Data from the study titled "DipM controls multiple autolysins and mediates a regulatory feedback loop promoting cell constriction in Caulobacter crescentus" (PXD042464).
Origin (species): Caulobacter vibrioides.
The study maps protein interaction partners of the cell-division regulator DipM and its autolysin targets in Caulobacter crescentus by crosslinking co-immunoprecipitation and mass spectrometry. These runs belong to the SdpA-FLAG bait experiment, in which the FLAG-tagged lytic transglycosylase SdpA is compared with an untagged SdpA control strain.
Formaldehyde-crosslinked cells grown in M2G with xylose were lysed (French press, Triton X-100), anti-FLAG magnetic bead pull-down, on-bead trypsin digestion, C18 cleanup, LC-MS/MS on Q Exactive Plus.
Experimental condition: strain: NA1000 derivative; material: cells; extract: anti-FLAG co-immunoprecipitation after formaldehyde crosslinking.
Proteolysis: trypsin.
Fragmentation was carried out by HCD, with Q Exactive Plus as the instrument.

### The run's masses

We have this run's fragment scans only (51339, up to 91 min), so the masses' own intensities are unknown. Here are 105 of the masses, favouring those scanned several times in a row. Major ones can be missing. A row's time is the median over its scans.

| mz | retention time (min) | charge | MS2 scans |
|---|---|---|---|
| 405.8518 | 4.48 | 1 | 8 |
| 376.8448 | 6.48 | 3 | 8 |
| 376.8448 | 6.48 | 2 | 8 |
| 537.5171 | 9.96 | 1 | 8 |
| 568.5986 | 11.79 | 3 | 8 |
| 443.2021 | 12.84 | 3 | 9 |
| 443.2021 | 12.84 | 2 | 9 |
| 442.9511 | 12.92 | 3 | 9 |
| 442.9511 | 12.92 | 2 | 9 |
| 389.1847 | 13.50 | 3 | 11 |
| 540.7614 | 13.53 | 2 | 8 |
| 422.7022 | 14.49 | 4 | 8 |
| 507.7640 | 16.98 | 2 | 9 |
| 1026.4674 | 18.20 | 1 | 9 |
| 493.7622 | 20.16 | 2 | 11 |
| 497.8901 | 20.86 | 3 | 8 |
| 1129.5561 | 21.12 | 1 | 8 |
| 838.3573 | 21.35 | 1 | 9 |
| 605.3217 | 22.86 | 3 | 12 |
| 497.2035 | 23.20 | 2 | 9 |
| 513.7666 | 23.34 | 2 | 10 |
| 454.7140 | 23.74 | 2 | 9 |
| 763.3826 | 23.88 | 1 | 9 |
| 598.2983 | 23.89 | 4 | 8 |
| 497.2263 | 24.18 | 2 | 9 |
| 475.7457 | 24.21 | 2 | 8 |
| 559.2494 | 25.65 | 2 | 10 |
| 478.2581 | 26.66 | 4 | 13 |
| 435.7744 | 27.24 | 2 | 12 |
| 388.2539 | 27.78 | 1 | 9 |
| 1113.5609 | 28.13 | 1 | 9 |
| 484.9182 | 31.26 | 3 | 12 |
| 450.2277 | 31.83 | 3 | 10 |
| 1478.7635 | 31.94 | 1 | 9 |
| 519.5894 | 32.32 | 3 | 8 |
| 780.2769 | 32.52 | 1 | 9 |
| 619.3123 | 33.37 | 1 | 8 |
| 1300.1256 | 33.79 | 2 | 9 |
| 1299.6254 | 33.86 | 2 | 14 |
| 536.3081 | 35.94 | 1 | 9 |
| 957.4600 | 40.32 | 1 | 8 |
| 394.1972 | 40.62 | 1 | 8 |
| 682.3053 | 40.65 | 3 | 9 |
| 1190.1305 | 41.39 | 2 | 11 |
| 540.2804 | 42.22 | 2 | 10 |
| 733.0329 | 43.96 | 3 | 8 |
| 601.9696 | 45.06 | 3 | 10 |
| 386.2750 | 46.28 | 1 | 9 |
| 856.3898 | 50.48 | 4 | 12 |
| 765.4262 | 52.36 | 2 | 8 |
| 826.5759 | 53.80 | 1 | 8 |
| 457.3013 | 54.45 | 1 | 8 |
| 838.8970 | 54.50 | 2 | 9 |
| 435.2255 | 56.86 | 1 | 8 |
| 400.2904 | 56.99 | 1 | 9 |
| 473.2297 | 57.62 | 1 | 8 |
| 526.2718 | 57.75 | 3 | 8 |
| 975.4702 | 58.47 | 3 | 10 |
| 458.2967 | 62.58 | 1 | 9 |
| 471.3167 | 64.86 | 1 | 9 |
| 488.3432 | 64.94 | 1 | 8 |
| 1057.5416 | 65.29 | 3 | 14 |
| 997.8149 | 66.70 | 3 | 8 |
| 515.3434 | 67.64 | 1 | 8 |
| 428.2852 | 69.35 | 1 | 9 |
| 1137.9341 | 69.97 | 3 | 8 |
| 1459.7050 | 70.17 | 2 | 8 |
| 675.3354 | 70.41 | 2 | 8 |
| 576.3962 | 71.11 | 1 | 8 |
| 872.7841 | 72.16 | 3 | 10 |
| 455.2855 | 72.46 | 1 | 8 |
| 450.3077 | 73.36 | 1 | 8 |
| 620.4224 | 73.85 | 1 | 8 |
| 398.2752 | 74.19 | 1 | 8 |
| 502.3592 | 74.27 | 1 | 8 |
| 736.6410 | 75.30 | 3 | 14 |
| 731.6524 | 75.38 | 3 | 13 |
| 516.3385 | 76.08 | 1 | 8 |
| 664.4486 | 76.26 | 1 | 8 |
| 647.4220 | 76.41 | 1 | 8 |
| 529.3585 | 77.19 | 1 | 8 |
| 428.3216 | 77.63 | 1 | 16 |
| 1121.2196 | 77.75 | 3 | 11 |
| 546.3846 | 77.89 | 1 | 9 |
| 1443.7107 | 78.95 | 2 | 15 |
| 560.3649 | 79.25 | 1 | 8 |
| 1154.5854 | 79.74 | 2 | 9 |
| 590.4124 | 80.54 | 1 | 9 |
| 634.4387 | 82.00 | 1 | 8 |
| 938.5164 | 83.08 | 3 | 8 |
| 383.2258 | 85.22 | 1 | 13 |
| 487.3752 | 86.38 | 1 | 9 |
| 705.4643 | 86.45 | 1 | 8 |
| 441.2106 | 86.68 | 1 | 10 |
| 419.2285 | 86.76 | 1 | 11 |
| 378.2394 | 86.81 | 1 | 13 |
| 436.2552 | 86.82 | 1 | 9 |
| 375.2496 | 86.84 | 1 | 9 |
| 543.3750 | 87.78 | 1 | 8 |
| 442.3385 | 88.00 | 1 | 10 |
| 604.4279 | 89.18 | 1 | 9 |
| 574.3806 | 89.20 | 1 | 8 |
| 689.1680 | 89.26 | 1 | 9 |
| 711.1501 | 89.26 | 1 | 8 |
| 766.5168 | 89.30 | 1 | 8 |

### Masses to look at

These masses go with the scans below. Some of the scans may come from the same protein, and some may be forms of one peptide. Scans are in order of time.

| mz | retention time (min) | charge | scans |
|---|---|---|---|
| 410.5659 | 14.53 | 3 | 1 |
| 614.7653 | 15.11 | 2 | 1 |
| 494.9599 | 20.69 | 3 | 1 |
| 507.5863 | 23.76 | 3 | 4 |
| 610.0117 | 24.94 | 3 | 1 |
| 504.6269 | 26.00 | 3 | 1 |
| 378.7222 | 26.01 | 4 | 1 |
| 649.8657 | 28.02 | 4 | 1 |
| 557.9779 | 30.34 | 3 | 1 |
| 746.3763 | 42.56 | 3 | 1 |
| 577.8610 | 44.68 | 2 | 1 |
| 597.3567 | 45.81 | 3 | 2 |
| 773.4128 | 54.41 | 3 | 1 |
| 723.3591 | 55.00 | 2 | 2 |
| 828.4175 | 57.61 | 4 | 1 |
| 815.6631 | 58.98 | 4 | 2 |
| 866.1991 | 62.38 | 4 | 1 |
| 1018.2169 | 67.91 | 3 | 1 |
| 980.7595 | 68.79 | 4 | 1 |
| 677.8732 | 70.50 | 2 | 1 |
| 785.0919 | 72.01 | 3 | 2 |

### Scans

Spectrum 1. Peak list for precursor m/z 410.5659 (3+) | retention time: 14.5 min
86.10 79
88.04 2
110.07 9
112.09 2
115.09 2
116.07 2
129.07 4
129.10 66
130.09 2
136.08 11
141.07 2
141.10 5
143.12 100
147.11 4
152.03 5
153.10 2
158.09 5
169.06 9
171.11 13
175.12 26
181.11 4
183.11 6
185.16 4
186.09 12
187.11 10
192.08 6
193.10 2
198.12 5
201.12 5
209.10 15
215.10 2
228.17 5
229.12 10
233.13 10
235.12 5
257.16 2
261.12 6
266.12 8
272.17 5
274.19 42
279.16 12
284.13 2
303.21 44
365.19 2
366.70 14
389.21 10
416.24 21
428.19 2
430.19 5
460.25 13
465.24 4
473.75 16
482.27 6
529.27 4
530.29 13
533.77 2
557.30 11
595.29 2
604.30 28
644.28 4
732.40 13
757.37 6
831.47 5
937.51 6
Proposed peptide: GIIDVKGEDKR
Confidence: 0.99
Other contenders: n/a
Protein: Low-affinity zinc transport protein (CCNA_00323, A0A0H3C3B1)
Identified fragments:
86.10 79 imm L/I
88.04 2 imm D
110.07 9 ?
112.09 2 imm R-NH3
115.09 2 ?
116.07 2 ?
129.07 4 ?
129.10 66 ?
130.09 2 ?
136.08 11 ?
141.07 2 ?
141.10 5 ?
143.12 100 a2
147.11 4 ?
152.03 5 ?
153.10 2 b2-H2O
158.09 5 y1-NH3
169.06 9 ?
171.11 13 b2
175.12 26 y1
181.11 4 ?
183.11 6 ?
185.16 4 ?
186.09 12 ?
187.11 10 internal-DV-CO
192.08 6 ?
193.10 2 ?
198.12 5 ?
201.12 5 internal-ID-CO
209.10 15 ?
215.10 2 internal-DV
228.17 5 internal-VK
229.12 10 internal-ID
233.13 10 ?
235.12 5 ?
257.16 2 ?
261.12 6 ?
266.12 8 ?
272.17 5 ?
274.19 42 ?
279.16 12 ?
284.13 2 ?
303.21 44 y2
365.19 2 ?
366.70 14 y6++
389.21 10 ?
416.24 21 y7++
428.19 2 ?
430.19 5 internal-KGED
460.25 13 ?
465.24 4 y8-NH3++
473.75 16 y8++
482.27 6 ?
529.27 4 ?
530.29 13 y9++
533.77 2 ?
557.30 11 ?
595.29 2 ?
604.30 28 y5
644.28 4 ?
732.40 13 y6
757.37 6 ?
831.47 5 y7
937.51 6 ?

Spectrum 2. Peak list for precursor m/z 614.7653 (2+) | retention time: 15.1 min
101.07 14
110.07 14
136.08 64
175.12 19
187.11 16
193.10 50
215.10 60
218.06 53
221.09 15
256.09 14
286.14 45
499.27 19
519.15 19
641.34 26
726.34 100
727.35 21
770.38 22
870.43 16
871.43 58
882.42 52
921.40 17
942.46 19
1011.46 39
Proposed peptide: GC[Carbamidomethyl]EGVTAEYSR
Confidence: 0.90
Other contenders: n/a
Protein: Outer membrane lipoprotein Blc (CCNA_03592, A0A0H3CCL7)
Identified fragments:
101.07 14 ?
110.07 14 ?
136.08 64 imm Y
175.12 19 y1
187.11 16 ?
193.10 50 ?
215.10 60 ?
218.06 53 b2
221.09 15 ?
256.09 14 ?
286.14 45 ?
499.27 19 ?
519.15 19 ?
641.34 26 ?
726.34 100 y6
727.35 21 ?
770.38 22 ?
870.43 16 ?
871.43 58 ?
882.42 52 y8
921.40 17 ?
942.46 19 ?
1011.46 39 y9

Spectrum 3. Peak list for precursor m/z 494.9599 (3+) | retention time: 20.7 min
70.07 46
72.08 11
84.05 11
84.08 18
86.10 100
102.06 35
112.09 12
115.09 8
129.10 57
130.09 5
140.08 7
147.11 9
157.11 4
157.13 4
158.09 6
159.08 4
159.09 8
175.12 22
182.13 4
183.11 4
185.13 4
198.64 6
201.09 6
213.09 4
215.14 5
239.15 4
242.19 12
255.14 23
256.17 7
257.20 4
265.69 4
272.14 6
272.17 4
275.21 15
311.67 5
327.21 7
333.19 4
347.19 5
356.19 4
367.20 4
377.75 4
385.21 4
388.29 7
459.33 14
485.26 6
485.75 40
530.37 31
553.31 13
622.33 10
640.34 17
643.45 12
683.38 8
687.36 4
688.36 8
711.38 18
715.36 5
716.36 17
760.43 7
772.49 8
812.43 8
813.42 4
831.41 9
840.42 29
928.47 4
Proposed peptide: VRAPESAEIAALKK
Confidence: 0.99
Other contenders: n/a
Protein: NAD(P) transhydrogenase subunit alpha part 1 (CCNA_03414, A0A0H3CC88)
Identified fragments:
70.07 46 imm P
72.08 11 imm V
84.05 11 imm E-H2O
84.08 18 imm K-NH3
86.10 100 imm L/I
102.06 35 imm E
112.09 12 imm R-NH3
115.09 8 ?
129.10 57 y1-H2O
130.09 5 y1-NH3
140.08 7 ?
147.11 9 y1
157.11 4 ?
157.13 4 internal-IA-CO
158.09 6 ?
159.08 4 internal-SA
159.09 8 ?
175.12 22 ?
182.13 4 ?
183.11 4 ?
185.13 4 internal-IA
198.64 6 ?
201.09 6 internal-AE
213.09 4 ?
215.14 5 ?
239.15 4 b2-NH3
242.19 12 internal-LK
255.14 23 ?
256.17 7 ?
257.20 4 y2-H2O
265.69 4 y5++
272.14 6 ?
272.17 4 ?
275.21 15 y2
311.67 5 b6-H2O++
327.21 7 b3
333.19 4 ?
347.19 5 b7-H2O++
356.19 4 b7++
367.20 4 ?
377.75 4 y7-H2O++
385.21 4 internal-AEIA
388.29 7 y3
459.33 14 y4
485.26 6 ?
485.75 40 ?
530.37 31 y5
553.31 13 b5
622.33 10 b6-H2O
640.34 17 b6
643.45 12 y6
683.38 8 a7
687.36 4 ?
688.36 8 ?
711.38 18 b7
715.36 5 ?
716.36 17 ?
760.43 7 ?
772.49 8 y7
812.43 8 a8
813.42 4 ?
831.41 9 ?
840.42 29 b8
928.47 4 ?

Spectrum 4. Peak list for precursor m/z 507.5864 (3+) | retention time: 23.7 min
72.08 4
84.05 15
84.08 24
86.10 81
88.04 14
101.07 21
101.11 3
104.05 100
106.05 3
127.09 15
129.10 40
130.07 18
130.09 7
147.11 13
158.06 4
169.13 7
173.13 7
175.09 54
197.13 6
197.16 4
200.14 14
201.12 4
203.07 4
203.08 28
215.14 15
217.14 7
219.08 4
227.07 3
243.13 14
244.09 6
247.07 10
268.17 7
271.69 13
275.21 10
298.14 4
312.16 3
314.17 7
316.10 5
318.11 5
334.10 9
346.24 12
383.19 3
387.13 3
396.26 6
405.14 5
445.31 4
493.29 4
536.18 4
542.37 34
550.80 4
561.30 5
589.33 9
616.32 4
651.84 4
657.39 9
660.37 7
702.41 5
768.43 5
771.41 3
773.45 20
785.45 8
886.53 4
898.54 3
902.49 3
Proposed peptide: not identified

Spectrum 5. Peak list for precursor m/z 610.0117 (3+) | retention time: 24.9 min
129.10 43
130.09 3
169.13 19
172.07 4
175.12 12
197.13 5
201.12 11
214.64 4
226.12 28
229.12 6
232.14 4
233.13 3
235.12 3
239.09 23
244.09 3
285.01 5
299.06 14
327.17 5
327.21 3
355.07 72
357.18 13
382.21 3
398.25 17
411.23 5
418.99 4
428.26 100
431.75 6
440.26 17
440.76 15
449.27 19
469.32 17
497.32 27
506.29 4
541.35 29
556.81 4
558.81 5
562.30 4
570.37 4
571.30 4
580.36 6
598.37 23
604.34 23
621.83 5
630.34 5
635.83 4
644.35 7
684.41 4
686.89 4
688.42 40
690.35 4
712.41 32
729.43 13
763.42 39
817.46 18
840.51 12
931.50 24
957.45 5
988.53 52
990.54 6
Proposed peptide: RVAAVTNKGNEFIPVGR
Confidence: 0.99
Other contenders: n/a
Protein: Phosphogluconate dehydratase (edd, A0A0H3CB86)
Identified fragments:
129.10 43 ?
130.09 3 ?
169.13 19 internal-PV-CO
172.07 4 internal-GN
175.12 12 y1
197.13 5 internal-PV
201.12 11 internal-VT
214.64 4 y4++
226.12 28 ?
229.12 6 ?
232.14 4 y2
233.13 3 ?
235.12 3 ?
239.09 23 ?
244.09 3 internal-NE
285.01 5 ?
299.06 14 ?
327.17 5 ?
327.21 3 b3
355.07 72 ?
357.18 13 ?
382.21 3 ?
398.25 17 b4
411.23 5 y4-NH3
418.99 4 ?
428.26 100 y4
431.75 6 ?
440.26 17 b9-H2O++
440.76 15 b9-NH3++
449.27 19 b9++
469.32 17 a5
497.32 27 b5
506.29 4 b10++
541.35 29 y5
556.81 4 ?
558.81 5 y10++
562.30 4 b11-NH3++
570.37 4 a6
571.30 4 ?
580.36 6 b6-H2O
598.37 23 b6
604.34 23 precursor-NH3+++
621.83 5 ?
630.34 5 ?
635.83 4 b12-NH3++
644.35 7 b12++
684.41 4 ?
686.89 4 ?
688.42 40 y6
690.35 4 ?
712.41 32 b7
729.43 13 ?
763.42 39 ?
817.46 18 y7
840.51 12 b8
931.50 24 y8
957.45 5 ?
988.53 52 y9
990.54 6 ?

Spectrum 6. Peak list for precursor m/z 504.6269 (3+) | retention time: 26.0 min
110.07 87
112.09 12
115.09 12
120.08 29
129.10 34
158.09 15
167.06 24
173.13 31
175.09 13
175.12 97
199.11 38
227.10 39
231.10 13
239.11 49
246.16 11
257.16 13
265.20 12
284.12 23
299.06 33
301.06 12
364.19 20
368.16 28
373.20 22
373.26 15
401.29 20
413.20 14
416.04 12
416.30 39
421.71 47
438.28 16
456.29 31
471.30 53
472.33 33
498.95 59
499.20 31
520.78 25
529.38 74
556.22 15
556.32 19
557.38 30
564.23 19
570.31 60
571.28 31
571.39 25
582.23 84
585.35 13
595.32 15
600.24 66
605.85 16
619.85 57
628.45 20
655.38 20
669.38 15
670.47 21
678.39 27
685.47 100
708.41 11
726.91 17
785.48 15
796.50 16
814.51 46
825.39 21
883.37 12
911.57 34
Proposed peptide: RGELDRDVVVVVR
Confidence: 0.99
Other contenders: n/a
Protein: Phosphogluconate dehydratase (edd, A0A0H3CB86)
Identified fragments:
110.07 87 ?
112.09 12 imm R-NH3
115.09 12 ?
120.08 29 ?
129.10 34 ?
158.09 15 y1-NH3
167.06 24 ?
173.13 31 ?
175.09 13 ?
175.12 97 y1
199.11 38 ?
227.10 39 ?
231.10 13 ?
239.11 49 ?
246.16 11 ?
257.16 13 y2-NH3
265.20 12 ?
284.12 23 ?
299.06 33 ?
301.06 12 ?
364.19 20 b6++
368.16 28 ?
373.20 22 ?
373.26 15 y3
401.29 20 ?
413.20 14 b7-NH3++
416.04 12 ?
416.30 39 ?
421.71 47 b7++
438.28 16 ?
456.29 31 ?
471.30 53 y8++
472.33 33 y4
498.95 59 precursor-NH3+++
499.20 31 ?
520.78 25 b9++
529.38 74 ?
556.22 15 ?
556.32 19 ?
557.38 30 ?
564.23 19 ?
570.31 60 b10++
571.28 31 b5
571.39 25 y5
582.23 84 ?
585.35 13 y10++
595.32 15 ?
600.24 66 ?
605.85 16 ?
619.85 57 b11++
628.45 20 ?
655.38 20 ?
669.38 15 b12++
670.47 21 y6
678.39 27 y12++
685.47 100 ?
708.41 11 ?
726.91 17 ?
785.48 15 y7
796.50 16 ?
814.51 46 ?
825.39 21 b7-NH3
883.37 12 ?
911.57 34 ?
Another precursor seems to contribute: HTEMTPEGVLLRK, 3+, precursor 504.27. Ions: 239.11 [b2], 368.16 [b3], 416.30 [y3], 499.20 [b4], 529.38 [y4], 600.24 [b5], 628.45 [y5], 685.47 [y6], 814.51 [y7], 883.37 [b8], 911.57 [y8]

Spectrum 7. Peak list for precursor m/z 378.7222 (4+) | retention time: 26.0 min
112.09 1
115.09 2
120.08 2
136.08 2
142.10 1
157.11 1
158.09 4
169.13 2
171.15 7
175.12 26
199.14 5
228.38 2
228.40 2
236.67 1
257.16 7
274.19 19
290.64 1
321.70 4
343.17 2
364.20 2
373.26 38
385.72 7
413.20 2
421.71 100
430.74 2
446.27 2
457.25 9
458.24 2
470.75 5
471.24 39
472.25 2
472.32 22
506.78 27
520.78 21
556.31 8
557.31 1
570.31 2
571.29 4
Same neutral mass as scan 6, at another charge and at about the same time. The peaks in common include scan 6's b5, b6++, b7++, b9++, b10++, y1, y3 and y4.
Proposed peptide: RGELDRDVVVVVR
Confidence: 0.99
Other contenders: n/a
Protein: Phosphogluconate dehydratase (edd, A0A0H3CB86)
Identified fragments:
112.09 1 imm R-NH3
115.09 2 ?
120.08 2 ?
136.08 2 ?
142.10 1 ?
157.11 1 y1-H2O
158.09 4 y1-NH3
169.13 2 ?
171.15 7 internal-VV-CO
175.12 26 y1
199.14 5 internal-VV
228.38 2 ?
228.40 2 ?
236.67 1 y4++
257.16 7 y2-NH3
274.19 19 y2
290.64 1 ?
321.70 4 ?
343.17 2 b3
364.20 2 b6++
373.26 38 y3
385.72 7 ?
413.20 2 b7-NH3++
421.71 100 b7++
430.74 2 ?
446.27 2 ?
457.25 9 ?
458.24 2 ?
470.75 5 ?
471.24 39 b8++
472.25 2 ?
472.32 22 y4
506.78 27 ?
520.78 21 b9++
556.31 8 ?
557.31 1 ?
570.31 2 b10++
571.29 4 b5

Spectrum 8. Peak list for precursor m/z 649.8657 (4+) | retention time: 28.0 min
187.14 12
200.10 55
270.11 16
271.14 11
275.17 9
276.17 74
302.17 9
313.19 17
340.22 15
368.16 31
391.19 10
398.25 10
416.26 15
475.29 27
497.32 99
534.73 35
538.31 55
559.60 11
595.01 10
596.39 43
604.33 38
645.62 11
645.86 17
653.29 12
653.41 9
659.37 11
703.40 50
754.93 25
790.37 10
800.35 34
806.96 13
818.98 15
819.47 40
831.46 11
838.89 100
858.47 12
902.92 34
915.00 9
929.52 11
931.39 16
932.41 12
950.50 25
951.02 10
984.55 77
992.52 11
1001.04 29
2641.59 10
Proposed peptide: RLGAVVTATDVRPATKEQVESLGAK
Confidence: 0.99
Other contenders: n/a
Protein: NAD(P) transhydrogenase subunit alpha part 1 (CCNA_03414, A0A0H3CC88)
Identified fragments:
187.14 12 ?
200.10 55 ?
270.11 16 ?
271.14 11 ?
275.17 9 y3
276.17 74 ?
302.17 9 ?
313.19 17 ?
340.22 15 b7-H2O++
368.16 31 ?
391.19 10 ?
398.25 10 b4
416.26 15 ?
475.29 27 y5
497.32 99 b5
534.73 35 ?
538.31 55 y15+++
559.60 11 ?
595.01 10 ?
596.39 43 b6
604.33 38 y6
645.62 11 precursor-NH3++++
645.86 17 precursor-NH3++++ isotope
653.29 12 ?
653.41 9 ?
659.37 11 ?
703.40 50 y7
754.93 25 b15++
790.37 10 ?
800.35 34 ?
806.96 13 y15++
818.98 15 b16++
819.47 40 ?
831.46 11 y8
838.89 100 ?
858.47 12 ?
902.92 34 ?
915.00 9 y17++
929.52 11 ?
931.39 16 ?
932.41 12 ?
950.50 25 y18++
951.02 10 ?
984.55 77 b10
992.52 11 y19-NH3++
1001.04 29 y19++
2641.59 10 ?
Another precursor seems to contribute: TEHMFFDDTR, 2+, precursor 649.78. Ions: 276.17 [y2], 368.16 [b3], 391.19 [y3], 653.29 [y5], 800.35 [y6]

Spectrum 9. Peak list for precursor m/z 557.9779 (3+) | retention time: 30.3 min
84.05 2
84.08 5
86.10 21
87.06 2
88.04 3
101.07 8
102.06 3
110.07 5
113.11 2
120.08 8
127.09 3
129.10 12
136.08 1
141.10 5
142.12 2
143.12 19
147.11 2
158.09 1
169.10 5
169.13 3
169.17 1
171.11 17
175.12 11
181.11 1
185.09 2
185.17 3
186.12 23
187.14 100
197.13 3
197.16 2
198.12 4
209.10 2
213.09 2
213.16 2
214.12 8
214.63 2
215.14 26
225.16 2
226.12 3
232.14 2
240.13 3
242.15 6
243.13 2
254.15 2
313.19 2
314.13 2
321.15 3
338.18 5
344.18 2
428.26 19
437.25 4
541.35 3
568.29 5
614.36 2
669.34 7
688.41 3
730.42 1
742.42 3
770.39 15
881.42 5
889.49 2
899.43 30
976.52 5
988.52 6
Relative to scan 5, the neutral mass is about 156.10 Da lighter. The peaks in common include that scan's y1, y2, y4, y4++, y5, y6 and y9. Moved by the same mass: scan 5's b3 to 171.11 (b2 here), b4 to 242.15 (b3 here).
Proposed peptide: VAAVTNKGNEFIPVGR
Confidence: 0.99
Other contenders: n/a
Protein: Phosphogluconate dehydratase (edd, A0A0H3CB86)
Identified fragments:
84.05 2 imm E-H2O
84.08 5 imm K-NH3
86.10 21 imm L/I
87.06 2 imm N
88.04 3 ?
101.07 8 ?
102.06 3 imm E
110.07 5 ?
113.11 2 ?
120.08 8 imm F
127.09 3 ?
129.10 12 ?
136.08 1 ?
141.10 5 ?
142.12 2 ?
143.12 19 a2
147.11 2 ?
158.09 1 y1-NH3
169.10 5 ?
169.13 3 ?
169.17 1 ?
171.11 17 b2
175.12 11 y1
181.11 1 ?
185.09 2 ?
185.17 3 ?
186.12 23 ?
187.14 100 ?
197.13 3 ?
197.16 2 ?
198.12 4 ?
209.10 2 ?
213.09 2 ?
213.16 2 ?
214.12 8 ?
214.63 2 y4++
215.14 26 ?
225.16 2 ?
226.12 3 ?
232.14 2 y2
240.13 3 ?
242.15 6 b3
243.13 2 ?
254.15 2 internal-PVG
313.19 2 ?
314.13 2 ?
321.15 3 ?
338.18 5 ?
344.18 2 ?
428.26 19 y4
437.25 4 ?
541.35 3 y5
568.29 5 ?
614.36 2 ?
669.34 7 ?
688.41 3 y6
730.42 1 ?
742.42 3 ?
770.39 15 ?
881.42 5 ?
889.49 2 ?
899.43 30 ?
976.52 5 ?
988.52 6 y9
Another precursor seems to contribute: TLETTMVYR, 2+, precursor 557.28. Ions: 215.14 [b2], 338.18 [y2], 344.18 [b3], 437.25 [y3], 568.29 [y4], 669.34 [y5], 770.39 [y6], 899.43 [y7]

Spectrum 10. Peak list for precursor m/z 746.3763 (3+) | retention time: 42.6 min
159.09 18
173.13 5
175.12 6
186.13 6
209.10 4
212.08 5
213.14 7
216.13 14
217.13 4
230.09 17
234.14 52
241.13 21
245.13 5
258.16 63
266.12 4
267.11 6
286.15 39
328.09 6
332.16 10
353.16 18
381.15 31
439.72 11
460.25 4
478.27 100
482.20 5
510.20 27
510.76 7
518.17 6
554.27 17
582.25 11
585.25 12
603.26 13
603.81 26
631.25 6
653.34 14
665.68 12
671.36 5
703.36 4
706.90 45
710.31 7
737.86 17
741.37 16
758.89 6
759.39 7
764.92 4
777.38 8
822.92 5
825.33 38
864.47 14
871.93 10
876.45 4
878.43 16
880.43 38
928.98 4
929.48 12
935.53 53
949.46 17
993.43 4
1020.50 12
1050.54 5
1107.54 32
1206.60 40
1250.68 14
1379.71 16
Proposed peptide: DGAHESLDPAIVRPVSDPFSK
Confidence: 0.90
Other contenders: n/a
Protein: Phosphogluconate dehydratase (edd, A0A0H3CB86)
Identified fragments:
159.09 18 ?
173.13 5 ?
175.12 6 ?
186.13 6 ?
209.10 4 ?
212.08 5 ?
213.14 7 ?
216.13 14 y2-H2O
217.13 4 ?
230.09 17 ?
234.14 52 y2
241.13 21 ?
245.13 5 ?
258.16 63 ?
266.12 4 internal-GAH
267.11 6 ?
286.15 39 ?
328.09 6 ?
332.16 10 internal-PFS
353.16 18 a4
381.15 31 b4
439.72 11 ?
460.25 4 y4-H2O
478.27 100 y4
482.20 5 a5
510.20 27 b5
510.76 7 ?
518.17 6 ?
554.27 17 ?
582.25 11 ?
585.25 12 ?
603.26 13 ?
603.81 26 ?
631.25 6 ?
653.34 14 ?
665.68 12 ?
671.36 5 ?
703.36 4 ?
706.90 45 y13++
710.31 7 b7
737.86 17 ?
741.37 16 ?
758.89 6 ?
759.39 7 ?
764.92 4 ?
777.38 8 ?
822.92 5 b16++
825.33 38 b8
864.47 14 y16++
871.93 10 b17-NH3++
876.45 4 y8
878.43 16 ?
880.43 38 b17++
928.98 4 y17++
929.48 12 ?
935.53 53 ?
949.46 17 ?
993.43 4 b10
1020.50 12 ?
1050.54 5 ?
1107.54 32 ?
1206.60 40 ?
1250.68 14 ?
1379.71 16 ?

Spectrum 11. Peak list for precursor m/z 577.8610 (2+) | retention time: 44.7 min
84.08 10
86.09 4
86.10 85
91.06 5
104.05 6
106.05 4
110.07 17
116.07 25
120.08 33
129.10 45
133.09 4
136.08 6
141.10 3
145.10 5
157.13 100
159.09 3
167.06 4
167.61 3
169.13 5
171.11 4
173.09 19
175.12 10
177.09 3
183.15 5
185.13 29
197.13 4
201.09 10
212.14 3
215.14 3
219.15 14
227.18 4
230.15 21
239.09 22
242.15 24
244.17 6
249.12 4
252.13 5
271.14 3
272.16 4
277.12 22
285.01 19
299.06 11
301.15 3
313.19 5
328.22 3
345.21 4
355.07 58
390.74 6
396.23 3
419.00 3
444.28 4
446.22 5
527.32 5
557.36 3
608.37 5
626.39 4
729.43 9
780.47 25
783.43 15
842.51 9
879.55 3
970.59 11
Proposed peptide: AIGAATLLVTKP
Confidence: 0.99
Other contenders: n/a
Protein: mannose-1-phosphate guanylyltransferase (CCNA_03733, A0A0H3CDV9)
Identified fragments:
84.08 10 imm K-NH3
86.09 4 ?
86.10 85 imm L/I
91.06 5 ?
104.05 6 ?
106.05 4 ?
110.07 17 ?
116.07 25 y1
120.08 33 ?
129.10 45 ?
133.09 4 ?
136.08 6 ?
141.10 3 ?
145.10 5 ?
157.13 100 a2
159.09 3 ?
167.06 4 ?
167.61 3 ?
169.13 5 ?
171.11 4 ?
173.09 19 ?
175.12 10 ?
177.09 3 ?
183.15 5 ?
185.13 29 b2
197.13 4 ?
201.09 10 ?
212.14 3 ?
215.14 3 ?
219.15 14 ?
227.18 4 ?
230.15 21 ?
239.09 22 ?
242.15 24 b3
244.17 6 y2
249.12 4 ?
252.13 5 ?
271.14 3 ?
272.16 4 ?
277.12 22 ?
285.01 19 ?
299.06 11 ?
301.15 3 internal-GAAT
313.19 5 b4
328.22 3 internal-TLL
345.21 4 y3
355.07 58 ?
390.74 6 ?
396.23 3 ?
419.00 3 ?
444.28 4 y4
446.22 5 ?
527.32 5 ?
557.36 3 ?
608.37 5 ?
626.39 4 ?
729.43 9 ?
780.47 25 ?
783.43 15 ?
842.51 9 ?
879.55 3 ?
970.59 11 y10

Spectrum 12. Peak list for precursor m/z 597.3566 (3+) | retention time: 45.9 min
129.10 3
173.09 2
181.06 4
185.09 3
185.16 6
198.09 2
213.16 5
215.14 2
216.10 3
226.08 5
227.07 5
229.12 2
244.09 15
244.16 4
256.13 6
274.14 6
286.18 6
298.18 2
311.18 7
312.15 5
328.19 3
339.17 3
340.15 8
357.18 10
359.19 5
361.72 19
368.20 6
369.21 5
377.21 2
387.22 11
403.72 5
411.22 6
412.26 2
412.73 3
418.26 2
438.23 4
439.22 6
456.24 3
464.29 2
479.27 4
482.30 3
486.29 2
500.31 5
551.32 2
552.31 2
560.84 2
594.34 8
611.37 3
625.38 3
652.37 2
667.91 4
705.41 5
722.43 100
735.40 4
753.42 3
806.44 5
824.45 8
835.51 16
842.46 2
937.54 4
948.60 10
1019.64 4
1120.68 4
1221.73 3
Proposed peptide: QDIVITTALIPGRPAPK
Confidence: 0.99
Other contenders: n/a
Protein: NAD(P) transhydrogenase subunit alpha part 1 (CCNA_03414, A0A0H3CC88)
Identified fragments:
129.10 3 y1-H2O
173.09 2 internal-TA
181.06 4 ?
185.09 3 ?
185.16 6 internal-IV-CO
198.09 2 ?
213.16 5 internal-IV
215.14 2 internal-IT
216.10 3 a2
226.08 5 b2-H2O
227.07 5 b2-NH3
229.12 2 internal-DI
244.09 15 b2
244.16 4 y2
256.13 6 internal-TTA-H2O
274.14 6 internal-TTA
286.18 6 internal-TAL
298.18 2 y3-NH3
311.18 7 internal-PGR
312.15 5 ?
328.19 3 internal-DIV
339.17 3 b3-H2O
340.15 8 b3-NH3
357.18 10 b3
359.19 5 ?
361.72 19 y7++
368.20 6 ?
369.21 5 ?
377.21 2 ?
387.22 11 internal-ITTA
403.72 5 ?
411.22 6 ?
412.26 2 y4
412.73 3 ?
418.26 2 y8++
438.23 4 b4-H2O
439.22 6 b4-NH3
456.24 3 b4
464.29 2 ?
479.27 4 internal-PGRPA
482.30 3 ?
486.29 2 ?
500.31 5 ?
551.32 2 b5-H2O
552.31 2 ?
560.84 2 y11++
594.34 8 ?
611.37 3 y12++
625.38 3 y6
652.37 2 b6-H2O
667.91 4 y13++
705.41 5 y7-NH3
722.43 100 y7
735.40 4 ?
753.42 3 b7-H2O
806.44 5 ?
824.45 8 b8-H2O
835.51 16 y8
842.46 2 b8
937.54 4 b9-H2O
948.60 10 y9
1019.64 4 y10
1120.68 4 y11
1221.73 3 y12

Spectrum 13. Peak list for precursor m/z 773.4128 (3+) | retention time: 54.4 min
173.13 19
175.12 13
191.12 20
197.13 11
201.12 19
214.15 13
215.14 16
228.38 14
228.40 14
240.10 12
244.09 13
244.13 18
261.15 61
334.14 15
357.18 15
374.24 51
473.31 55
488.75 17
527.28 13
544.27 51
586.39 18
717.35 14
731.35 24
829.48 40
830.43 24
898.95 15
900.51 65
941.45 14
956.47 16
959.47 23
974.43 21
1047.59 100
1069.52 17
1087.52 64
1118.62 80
Proposed peptide: LSDSKEAVEQIAFADQIVLNK
Confidence: 0.99
Other contenders: n/a
Protein: Low-affinity zinc transport protein (CCNA_00323, A0A0H3C3B1)
Identified fragments:
173.13 19 a2
175.12 13 ?
191.12 20 ?
197.13 11 ?
201.12 19 b2
214.15 13 ?
215.14 16 ?
228.38 14 ?
228.40 14 ?
240.10 12 ?
244.09 13 internal-DQ
244.13 18 y2-NH3
261.15 61 y2
334.14 15 internal-FAD
357.18 15 b7-H2O++
374.24 51 y3
473.31 55 y4
488.75 17 ?
527.28 13 ?
544.27 51 b10++
586.39 18 y5
717.35 14 ?
731.35 24 b7
829.48 40 y7
830.43 24 b8
898.95 15 ?
900.51 65 y8
941.45 14 b9-H2O
956.47 16 ?
959.47 23 b9
974.43 21 ?
1047.59 100 y9
1069.52 17 b10-H2O
1087.52 64 b10
1118.62 80 y10

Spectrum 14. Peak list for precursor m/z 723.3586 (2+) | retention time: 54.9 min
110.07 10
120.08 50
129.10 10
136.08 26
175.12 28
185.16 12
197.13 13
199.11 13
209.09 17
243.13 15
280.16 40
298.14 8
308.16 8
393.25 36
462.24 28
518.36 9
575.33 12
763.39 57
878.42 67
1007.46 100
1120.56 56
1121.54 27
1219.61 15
Proposed peptide: EPVLEDGMLTWR
Confidence: 0.99
Other contenders: n/a
Protein: Phosphogluconate dehydratase (edd, A0A0H3CB86)
Identified fragments:
110.07 10 ?
120.08 50 ?
129.10 10 ?
136.08 26 ?
175.12 28 y1
185.16 12 ?
197.13 13 internal-PV
199.11 13 a2
209.09 17 b2-H2O
243.13 15 internal-LE
280.16 40 ?
298.14 8 ?
308.16 8 b3-H2O
393.25 36 ?
462.24 28 y3
518.36 9 ?
575.33 12 y4
763.39 57 y6
878.42 67 y7
1007.46 100 y8
1120.56 56 y9
1121.54 27 ?
1219.61 15 y10

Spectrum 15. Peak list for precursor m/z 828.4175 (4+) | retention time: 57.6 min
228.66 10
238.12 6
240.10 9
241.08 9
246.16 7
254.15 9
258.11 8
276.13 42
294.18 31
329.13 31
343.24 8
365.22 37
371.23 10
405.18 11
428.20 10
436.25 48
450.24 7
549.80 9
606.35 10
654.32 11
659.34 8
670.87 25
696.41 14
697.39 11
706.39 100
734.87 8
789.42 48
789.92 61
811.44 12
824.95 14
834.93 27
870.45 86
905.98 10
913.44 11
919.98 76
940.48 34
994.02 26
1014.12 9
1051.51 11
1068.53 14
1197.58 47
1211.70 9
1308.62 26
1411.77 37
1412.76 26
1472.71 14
Proposed peptide: ISAVKPEHHVIEAPC[Carbamidomethyl]AVFQEQEDFIAAFK
Confidence: 0.99
Other contenders: n/a
Protein: Phosphogluconate dehydratase (edd, A0A0H3CB86)
Identified fragments:
228.66 10 ?
238.12 6 ?
240.10 9 internal-QE-H2O
241.08 9 ?
246.16 7 ?
254.15 9 b3-H2O
258.11 8 internal-QE
276.13 42 internal-FQ
294.18 31 y2
329.13 31 internal-APC[Carbamidomethyl]
343.24 8 a4
365.22 37 y3
371.23 10 b4
405.18 11 internal-FQE
428.20 10 internal-PC[Carbamidomethyl]AV
436.25 48 y4
450.24 7 ?
549.80 9 b10++
606.35 10 b11++
654.32 11 y11-H2O++
659.34 8 ?
670.87 25 b12++
696.41 14 y6
697.39 11 b13-H2O++
706.39 100 b13++
734.87 8 ?
789.42 48 ?
789.92 61 ?
811.44 12 y7
824.95 14 ?
834.93 27 b15++
870.45 86 b16++
905.98 10 ?
913.44 11 ?
919.98 76 b17++
940.48 34 y8
994.02 26 ?
1014.12 9 ?
1051.51 11 y9-NH3
1068.53 14 y9
1197.58 47 y10
1211.70 9 b11
1308.62 26 y11-NH3
1411.77 37 b13
1412.76 26 ?
1472.71 14 y12

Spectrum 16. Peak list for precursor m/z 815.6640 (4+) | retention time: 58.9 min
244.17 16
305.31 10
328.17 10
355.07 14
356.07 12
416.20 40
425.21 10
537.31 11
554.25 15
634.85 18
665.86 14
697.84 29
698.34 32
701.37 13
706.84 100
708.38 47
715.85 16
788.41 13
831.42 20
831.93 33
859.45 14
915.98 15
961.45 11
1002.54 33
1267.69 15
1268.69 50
Proposed peptide: no confident match

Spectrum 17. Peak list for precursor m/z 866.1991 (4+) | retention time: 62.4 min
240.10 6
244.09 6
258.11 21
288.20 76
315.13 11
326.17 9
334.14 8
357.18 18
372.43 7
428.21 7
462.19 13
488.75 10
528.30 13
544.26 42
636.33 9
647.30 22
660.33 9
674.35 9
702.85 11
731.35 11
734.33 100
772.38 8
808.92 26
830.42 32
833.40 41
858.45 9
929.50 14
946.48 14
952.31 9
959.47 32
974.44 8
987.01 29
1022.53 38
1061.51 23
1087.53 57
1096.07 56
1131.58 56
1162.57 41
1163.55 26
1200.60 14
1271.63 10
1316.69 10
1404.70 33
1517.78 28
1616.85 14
Relative to scan 13, this peptide measures about 1143.55 Da heavier. Shared peaks include that scan's b7, b8, b9, b10 and b10++. Moved by the same mass: that scan's y2 to 1404.70 (y12 here), y3 to 1517.78 (y13 here), y4 to 1616.85 (y14 here).
Proposed peptide: LSDSKEAVEQIAFADQIVLNKTDLVSEDDLR
Confidence: 0.99
Other contenders: n/a
Protein: Low-affinity zinc transport protein (CCNA_00323, A0A0H3C3B1)
Identified fragments:
240.10 6 internal-EQ-H2O
244.09 6 internal-DQ
258.11 21 internal-EQ
288.20 76 y2
315.13 11 internal-ADQ
326.17 9 ?
334.14 8 internal-FAD
357.18 18 b7-H2O++
372.43 7 ?
428.21 7 internal-AVEQ
462.19 13 ?
488.75 10 ?
528.30 13 ?
544.26 42 b10++
636.33 9 b12++
647.30 22 y5
660.33 9 b6
674.35 9 ?
702.85 11 y12++
731.35 11 b7
734.33 100 y6
772.38 8 ?
808.92 26 y14++
830.42 32 b8
833.40 41 y7
858.45 9 ?
929.50 14 y16++
946.48 14 y8
952.31 9 ?
959.47 32 b9
974.44 8 ?
987.01 29 y17++
1022.53 38 y18++
1061.51 23 y9
1087.53 57 b10
1096.07 56 y19++
1131.58 56 y20++
1162.57 41 y10
1163.55 26 ?
1200.60 14 b11
1271.63 10 b12
1316.69 10 y23++
1404.70 33 y12
1517.78 28 y13
1616.85 14 y14

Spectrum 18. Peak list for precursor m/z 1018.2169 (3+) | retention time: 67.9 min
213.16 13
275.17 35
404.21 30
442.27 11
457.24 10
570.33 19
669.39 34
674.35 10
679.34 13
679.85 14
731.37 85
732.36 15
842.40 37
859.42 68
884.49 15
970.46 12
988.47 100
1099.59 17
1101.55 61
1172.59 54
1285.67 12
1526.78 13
Proposed peptide: LVSAAQVASMKPGSILVDLAIEQGGNVEGAK
Confidence: 0.90
Other contenders: n/a
Protein: NAD(P) transhydrogenase subunit alpha part 1 (CCNA_03414, A0A0H3CC88)
Identified fragments:
213.16 13 b2
275.17 35 y3
404.21 30 y4
442.27 11 b5
457.24 10 ?
570.33 19 b6
669.39 34 b7
674.35 10 y7
679.34 13 ?
679.85 14 ?
731.37 85 y8
732.36 15 ?
842.40 37 y9-NH3
859.42 68 y9
884.49 15 b18++
970.46 12 y10-H2O
988.47 100 y10
1099.59 17 ?
1101.55 61 y11
1172.59 54 y12
1285.67 12 y13
1526.78 13 ?

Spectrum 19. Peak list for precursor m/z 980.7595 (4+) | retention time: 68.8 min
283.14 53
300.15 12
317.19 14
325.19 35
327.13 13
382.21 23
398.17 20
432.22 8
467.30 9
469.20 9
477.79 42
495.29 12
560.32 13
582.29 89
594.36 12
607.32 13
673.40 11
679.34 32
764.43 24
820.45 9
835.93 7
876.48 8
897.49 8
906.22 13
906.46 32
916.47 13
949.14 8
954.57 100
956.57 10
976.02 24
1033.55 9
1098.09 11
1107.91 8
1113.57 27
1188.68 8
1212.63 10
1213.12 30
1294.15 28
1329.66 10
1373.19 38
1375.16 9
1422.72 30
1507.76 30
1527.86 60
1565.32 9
Proposed peptide: ALDPNAPNIGIVSAYNDMLSAHQPLEAYPALIKDAAR
Confidence: 0.99
Other contenders: n/a
Protein: Phosphogluconate dehydratase (edd, A0A0H3CB86)
Identified fragments:
283.14 53 internal-PNA
300.15 12 b3
317.19 14 y3
325.19 35 internal-PNI
327.13 13 internal-DPN
382.21 23 internal-PNIG
398.17 20 internal-DPNA
432.22 8 y4
467.30 9 ?
469.20 9 ?
477.79 42 y9++
495.29 12 internal-PNIGI
560.32 13 y5
582.29 89 b6
594.36 12 internal-PNIGIV
607.32 13 internal-PNAPNI
673.40 11 y6
679.34 32 b7
764.43 24 y14++
820.45 9 ?
835.93 7 ?
876.48 8 ?
897.49 8 ?
906.22 13 ?
906.46 32 b9
916.47 13 ?
949.14 8 ?
954.57 100 y9
956.57 10 ?
976.02 24 y18++
1033.55 9 ?
1098.09 11 y20++
1107.91 8 ?
1113.57 27 y31+++
1188.68 8 y11
1212.63 10 y22++
1213.12 30 ?
1294.15 28 y23++
1329.66 10 y24++
1373.19 38 y25++
1375.16 9 ?
1422.72 30 y26++
1507.76 30 y28++
1527.86 60 y14
1565.32 9 ?

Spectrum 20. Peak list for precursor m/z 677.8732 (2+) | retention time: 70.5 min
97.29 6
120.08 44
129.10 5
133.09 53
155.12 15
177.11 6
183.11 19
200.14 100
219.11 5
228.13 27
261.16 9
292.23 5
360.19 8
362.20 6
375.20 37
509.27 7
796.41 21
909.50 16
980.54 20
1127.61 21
Proposed peptide: NLFALSSLFTNK
Confidence: 0.99
Other contenders: n/a
Protein: NAD(P) transhydrogenase subunit alpha part 1 (CCNA_03414, A0A0H3CC88)
Identified fragments:
97.29 6 ?
120.08 44 imm F
129.10 5 y1-H2O
133.09 53 ?
155.12 15 ?
177.11 6 ?
183.11 19 ?
200.14 100 a2
219.11 5 internal-FA
228.13 27 b2
261.16 9 y2
292.23 5 ?
360.19 8 ?
362.20 6 y3
375.20 37 b3
509.27 7 y4
796.41 21 y7
909.50 16 y8
980.54 20 y9
1127.61 21 y10

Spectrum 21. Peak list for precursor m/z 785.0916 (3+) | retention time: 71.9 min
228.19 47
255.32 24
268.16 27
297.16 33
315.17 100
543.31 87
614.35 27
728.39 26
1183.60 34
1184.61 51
Proposed peptide: VNTILPGIFNTPLMNNAPEAVK
Confidence: 0.60
Other contenders: n/a
Protein: 3-hydroxyacyl CoA dehydrogenase (CCNA_00123, A0A0H3C4J0), if the peptide is right
Identified fragments:
228.19 47 ?
255.32 24 ?
268.16 27 internal-LPG
297.16 33 b3-H2O
315.17 100 b3
543.31 87 y5
614.35 27 y6
728.39 26 y7
1183.60 34 y11
1184.61 51 ?

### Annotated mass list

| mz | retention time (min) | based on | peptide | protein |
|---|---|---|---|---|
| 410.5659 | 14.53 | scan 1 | GIIDVKGEDKR | Low-affinity zinc transport protein (A0A0H3C3B1) |
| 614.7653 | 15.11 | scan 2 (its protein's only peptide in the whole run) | GC[Carbamidomethyl]EGVTAEYSR | Outer membrane lipoprotein Blc (A0A0H3CCL7) (rests on one peptide) |
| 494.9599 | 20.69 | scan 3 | VRAPESAEIAALKK | NAD(P) transhydrogenase subunit alpha part 1 (A0A0H3CC88) |
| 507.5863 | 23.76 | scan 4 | no label | - |
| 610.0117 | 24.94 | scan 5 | RVAAVTNKGNEFIPVGR | edd |
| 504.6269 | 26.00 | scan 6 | RGELDRDVVVVVR | edd |
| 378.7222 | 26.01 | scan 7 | RGELDRDVVVVVR | edd |
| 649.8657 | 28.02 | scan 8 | RLGAVVTATDVRPATKEQVESLGAK | NAD(P) transhydrogenase subunit alpha part 1 (A0A0H3CC88) |
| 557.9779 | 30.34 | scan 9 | VAAVTNKGNEFIPVGR | edd |
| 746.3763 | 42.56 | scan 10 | DGAHESLDPAIVRPVSDPFSK | edd |
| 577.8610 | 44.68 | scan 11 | AIGAATLLVTKP | mannose-1-phosphate guanylyltransferase (A0A0H3CDV9) |
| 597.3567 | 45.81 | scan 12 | QDIVITTALIPGRPAPK | NAD(P) transhydrogenase subunit alpha part 1 (A0A0H3CC88) |
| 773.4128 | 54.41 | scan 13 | LSDSKEAVEQIAFADQIVLNK | Low-affinity zinc transport protein (A0A0H3C3B1) |
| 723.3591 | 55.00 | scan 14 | EPVLEDGMLTWR | edd |
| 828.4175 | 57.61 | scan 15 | ISAVKPEHHVIEAPC[Carbamidomethyl]AVFQEQEDFIAAFK | edd |
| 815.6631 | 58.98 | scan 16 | no label | - |
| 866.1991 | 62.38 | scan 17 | LSDSKEAVEQIAFADQIVLNKTDLVSEDDLR | Low-affinity zinc transport protein (A0A0H3C3B1) |
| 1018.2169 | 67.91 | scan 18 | LVSAAQVASMKPGSILVDLAIEQGGNVEGAK | NAD(P) transhydrogenase subunit alpha part 1 (A0A0H3CC88) |
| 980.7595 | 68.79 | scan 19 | ALDPNAPNIGIVSAYNDMLSAHQPLEAYPALIKDAAR | edd |
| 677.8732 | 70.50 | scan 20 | NLFALSSLFTNK | NAD(P) transhydrogenase subunit alpha part 1 (A0A0H3CC88) |
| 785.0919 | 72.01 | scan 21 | VNTILPGIFNTPLMNNAPEAVK (uncertain) | 3-hydroxyacyl CoA dehydrogenase (A0A0H3C4J0), if the peptide is right |

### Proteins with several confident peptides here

- Scans 1, 13 and 17: 3 peptides of Low-affinity zinc transport protein (CCNA_00323, A0A0H3C3B1). These scans cover residues 142-172 and 306-316 of its 365 residues.
- Scans 3, 8, 12, 18 and 20: 5 peptides of NAD(P) transhydrogenase subunit alpha part 1 (CCNA_03414, A0A0H3CC88). These scans cover residues 77-90, 191-215, 256-303 and 337-348 of its 380 residues.
- Scans 5, 6, 7, 9, 10, 14, 15 and 19: 7 peptides of Phosphogluconate dehydratase (edd, A0A0H3CB86). These scans cover residues 62-98, 266-282, 386-418 and 436-477 of its 602 residues.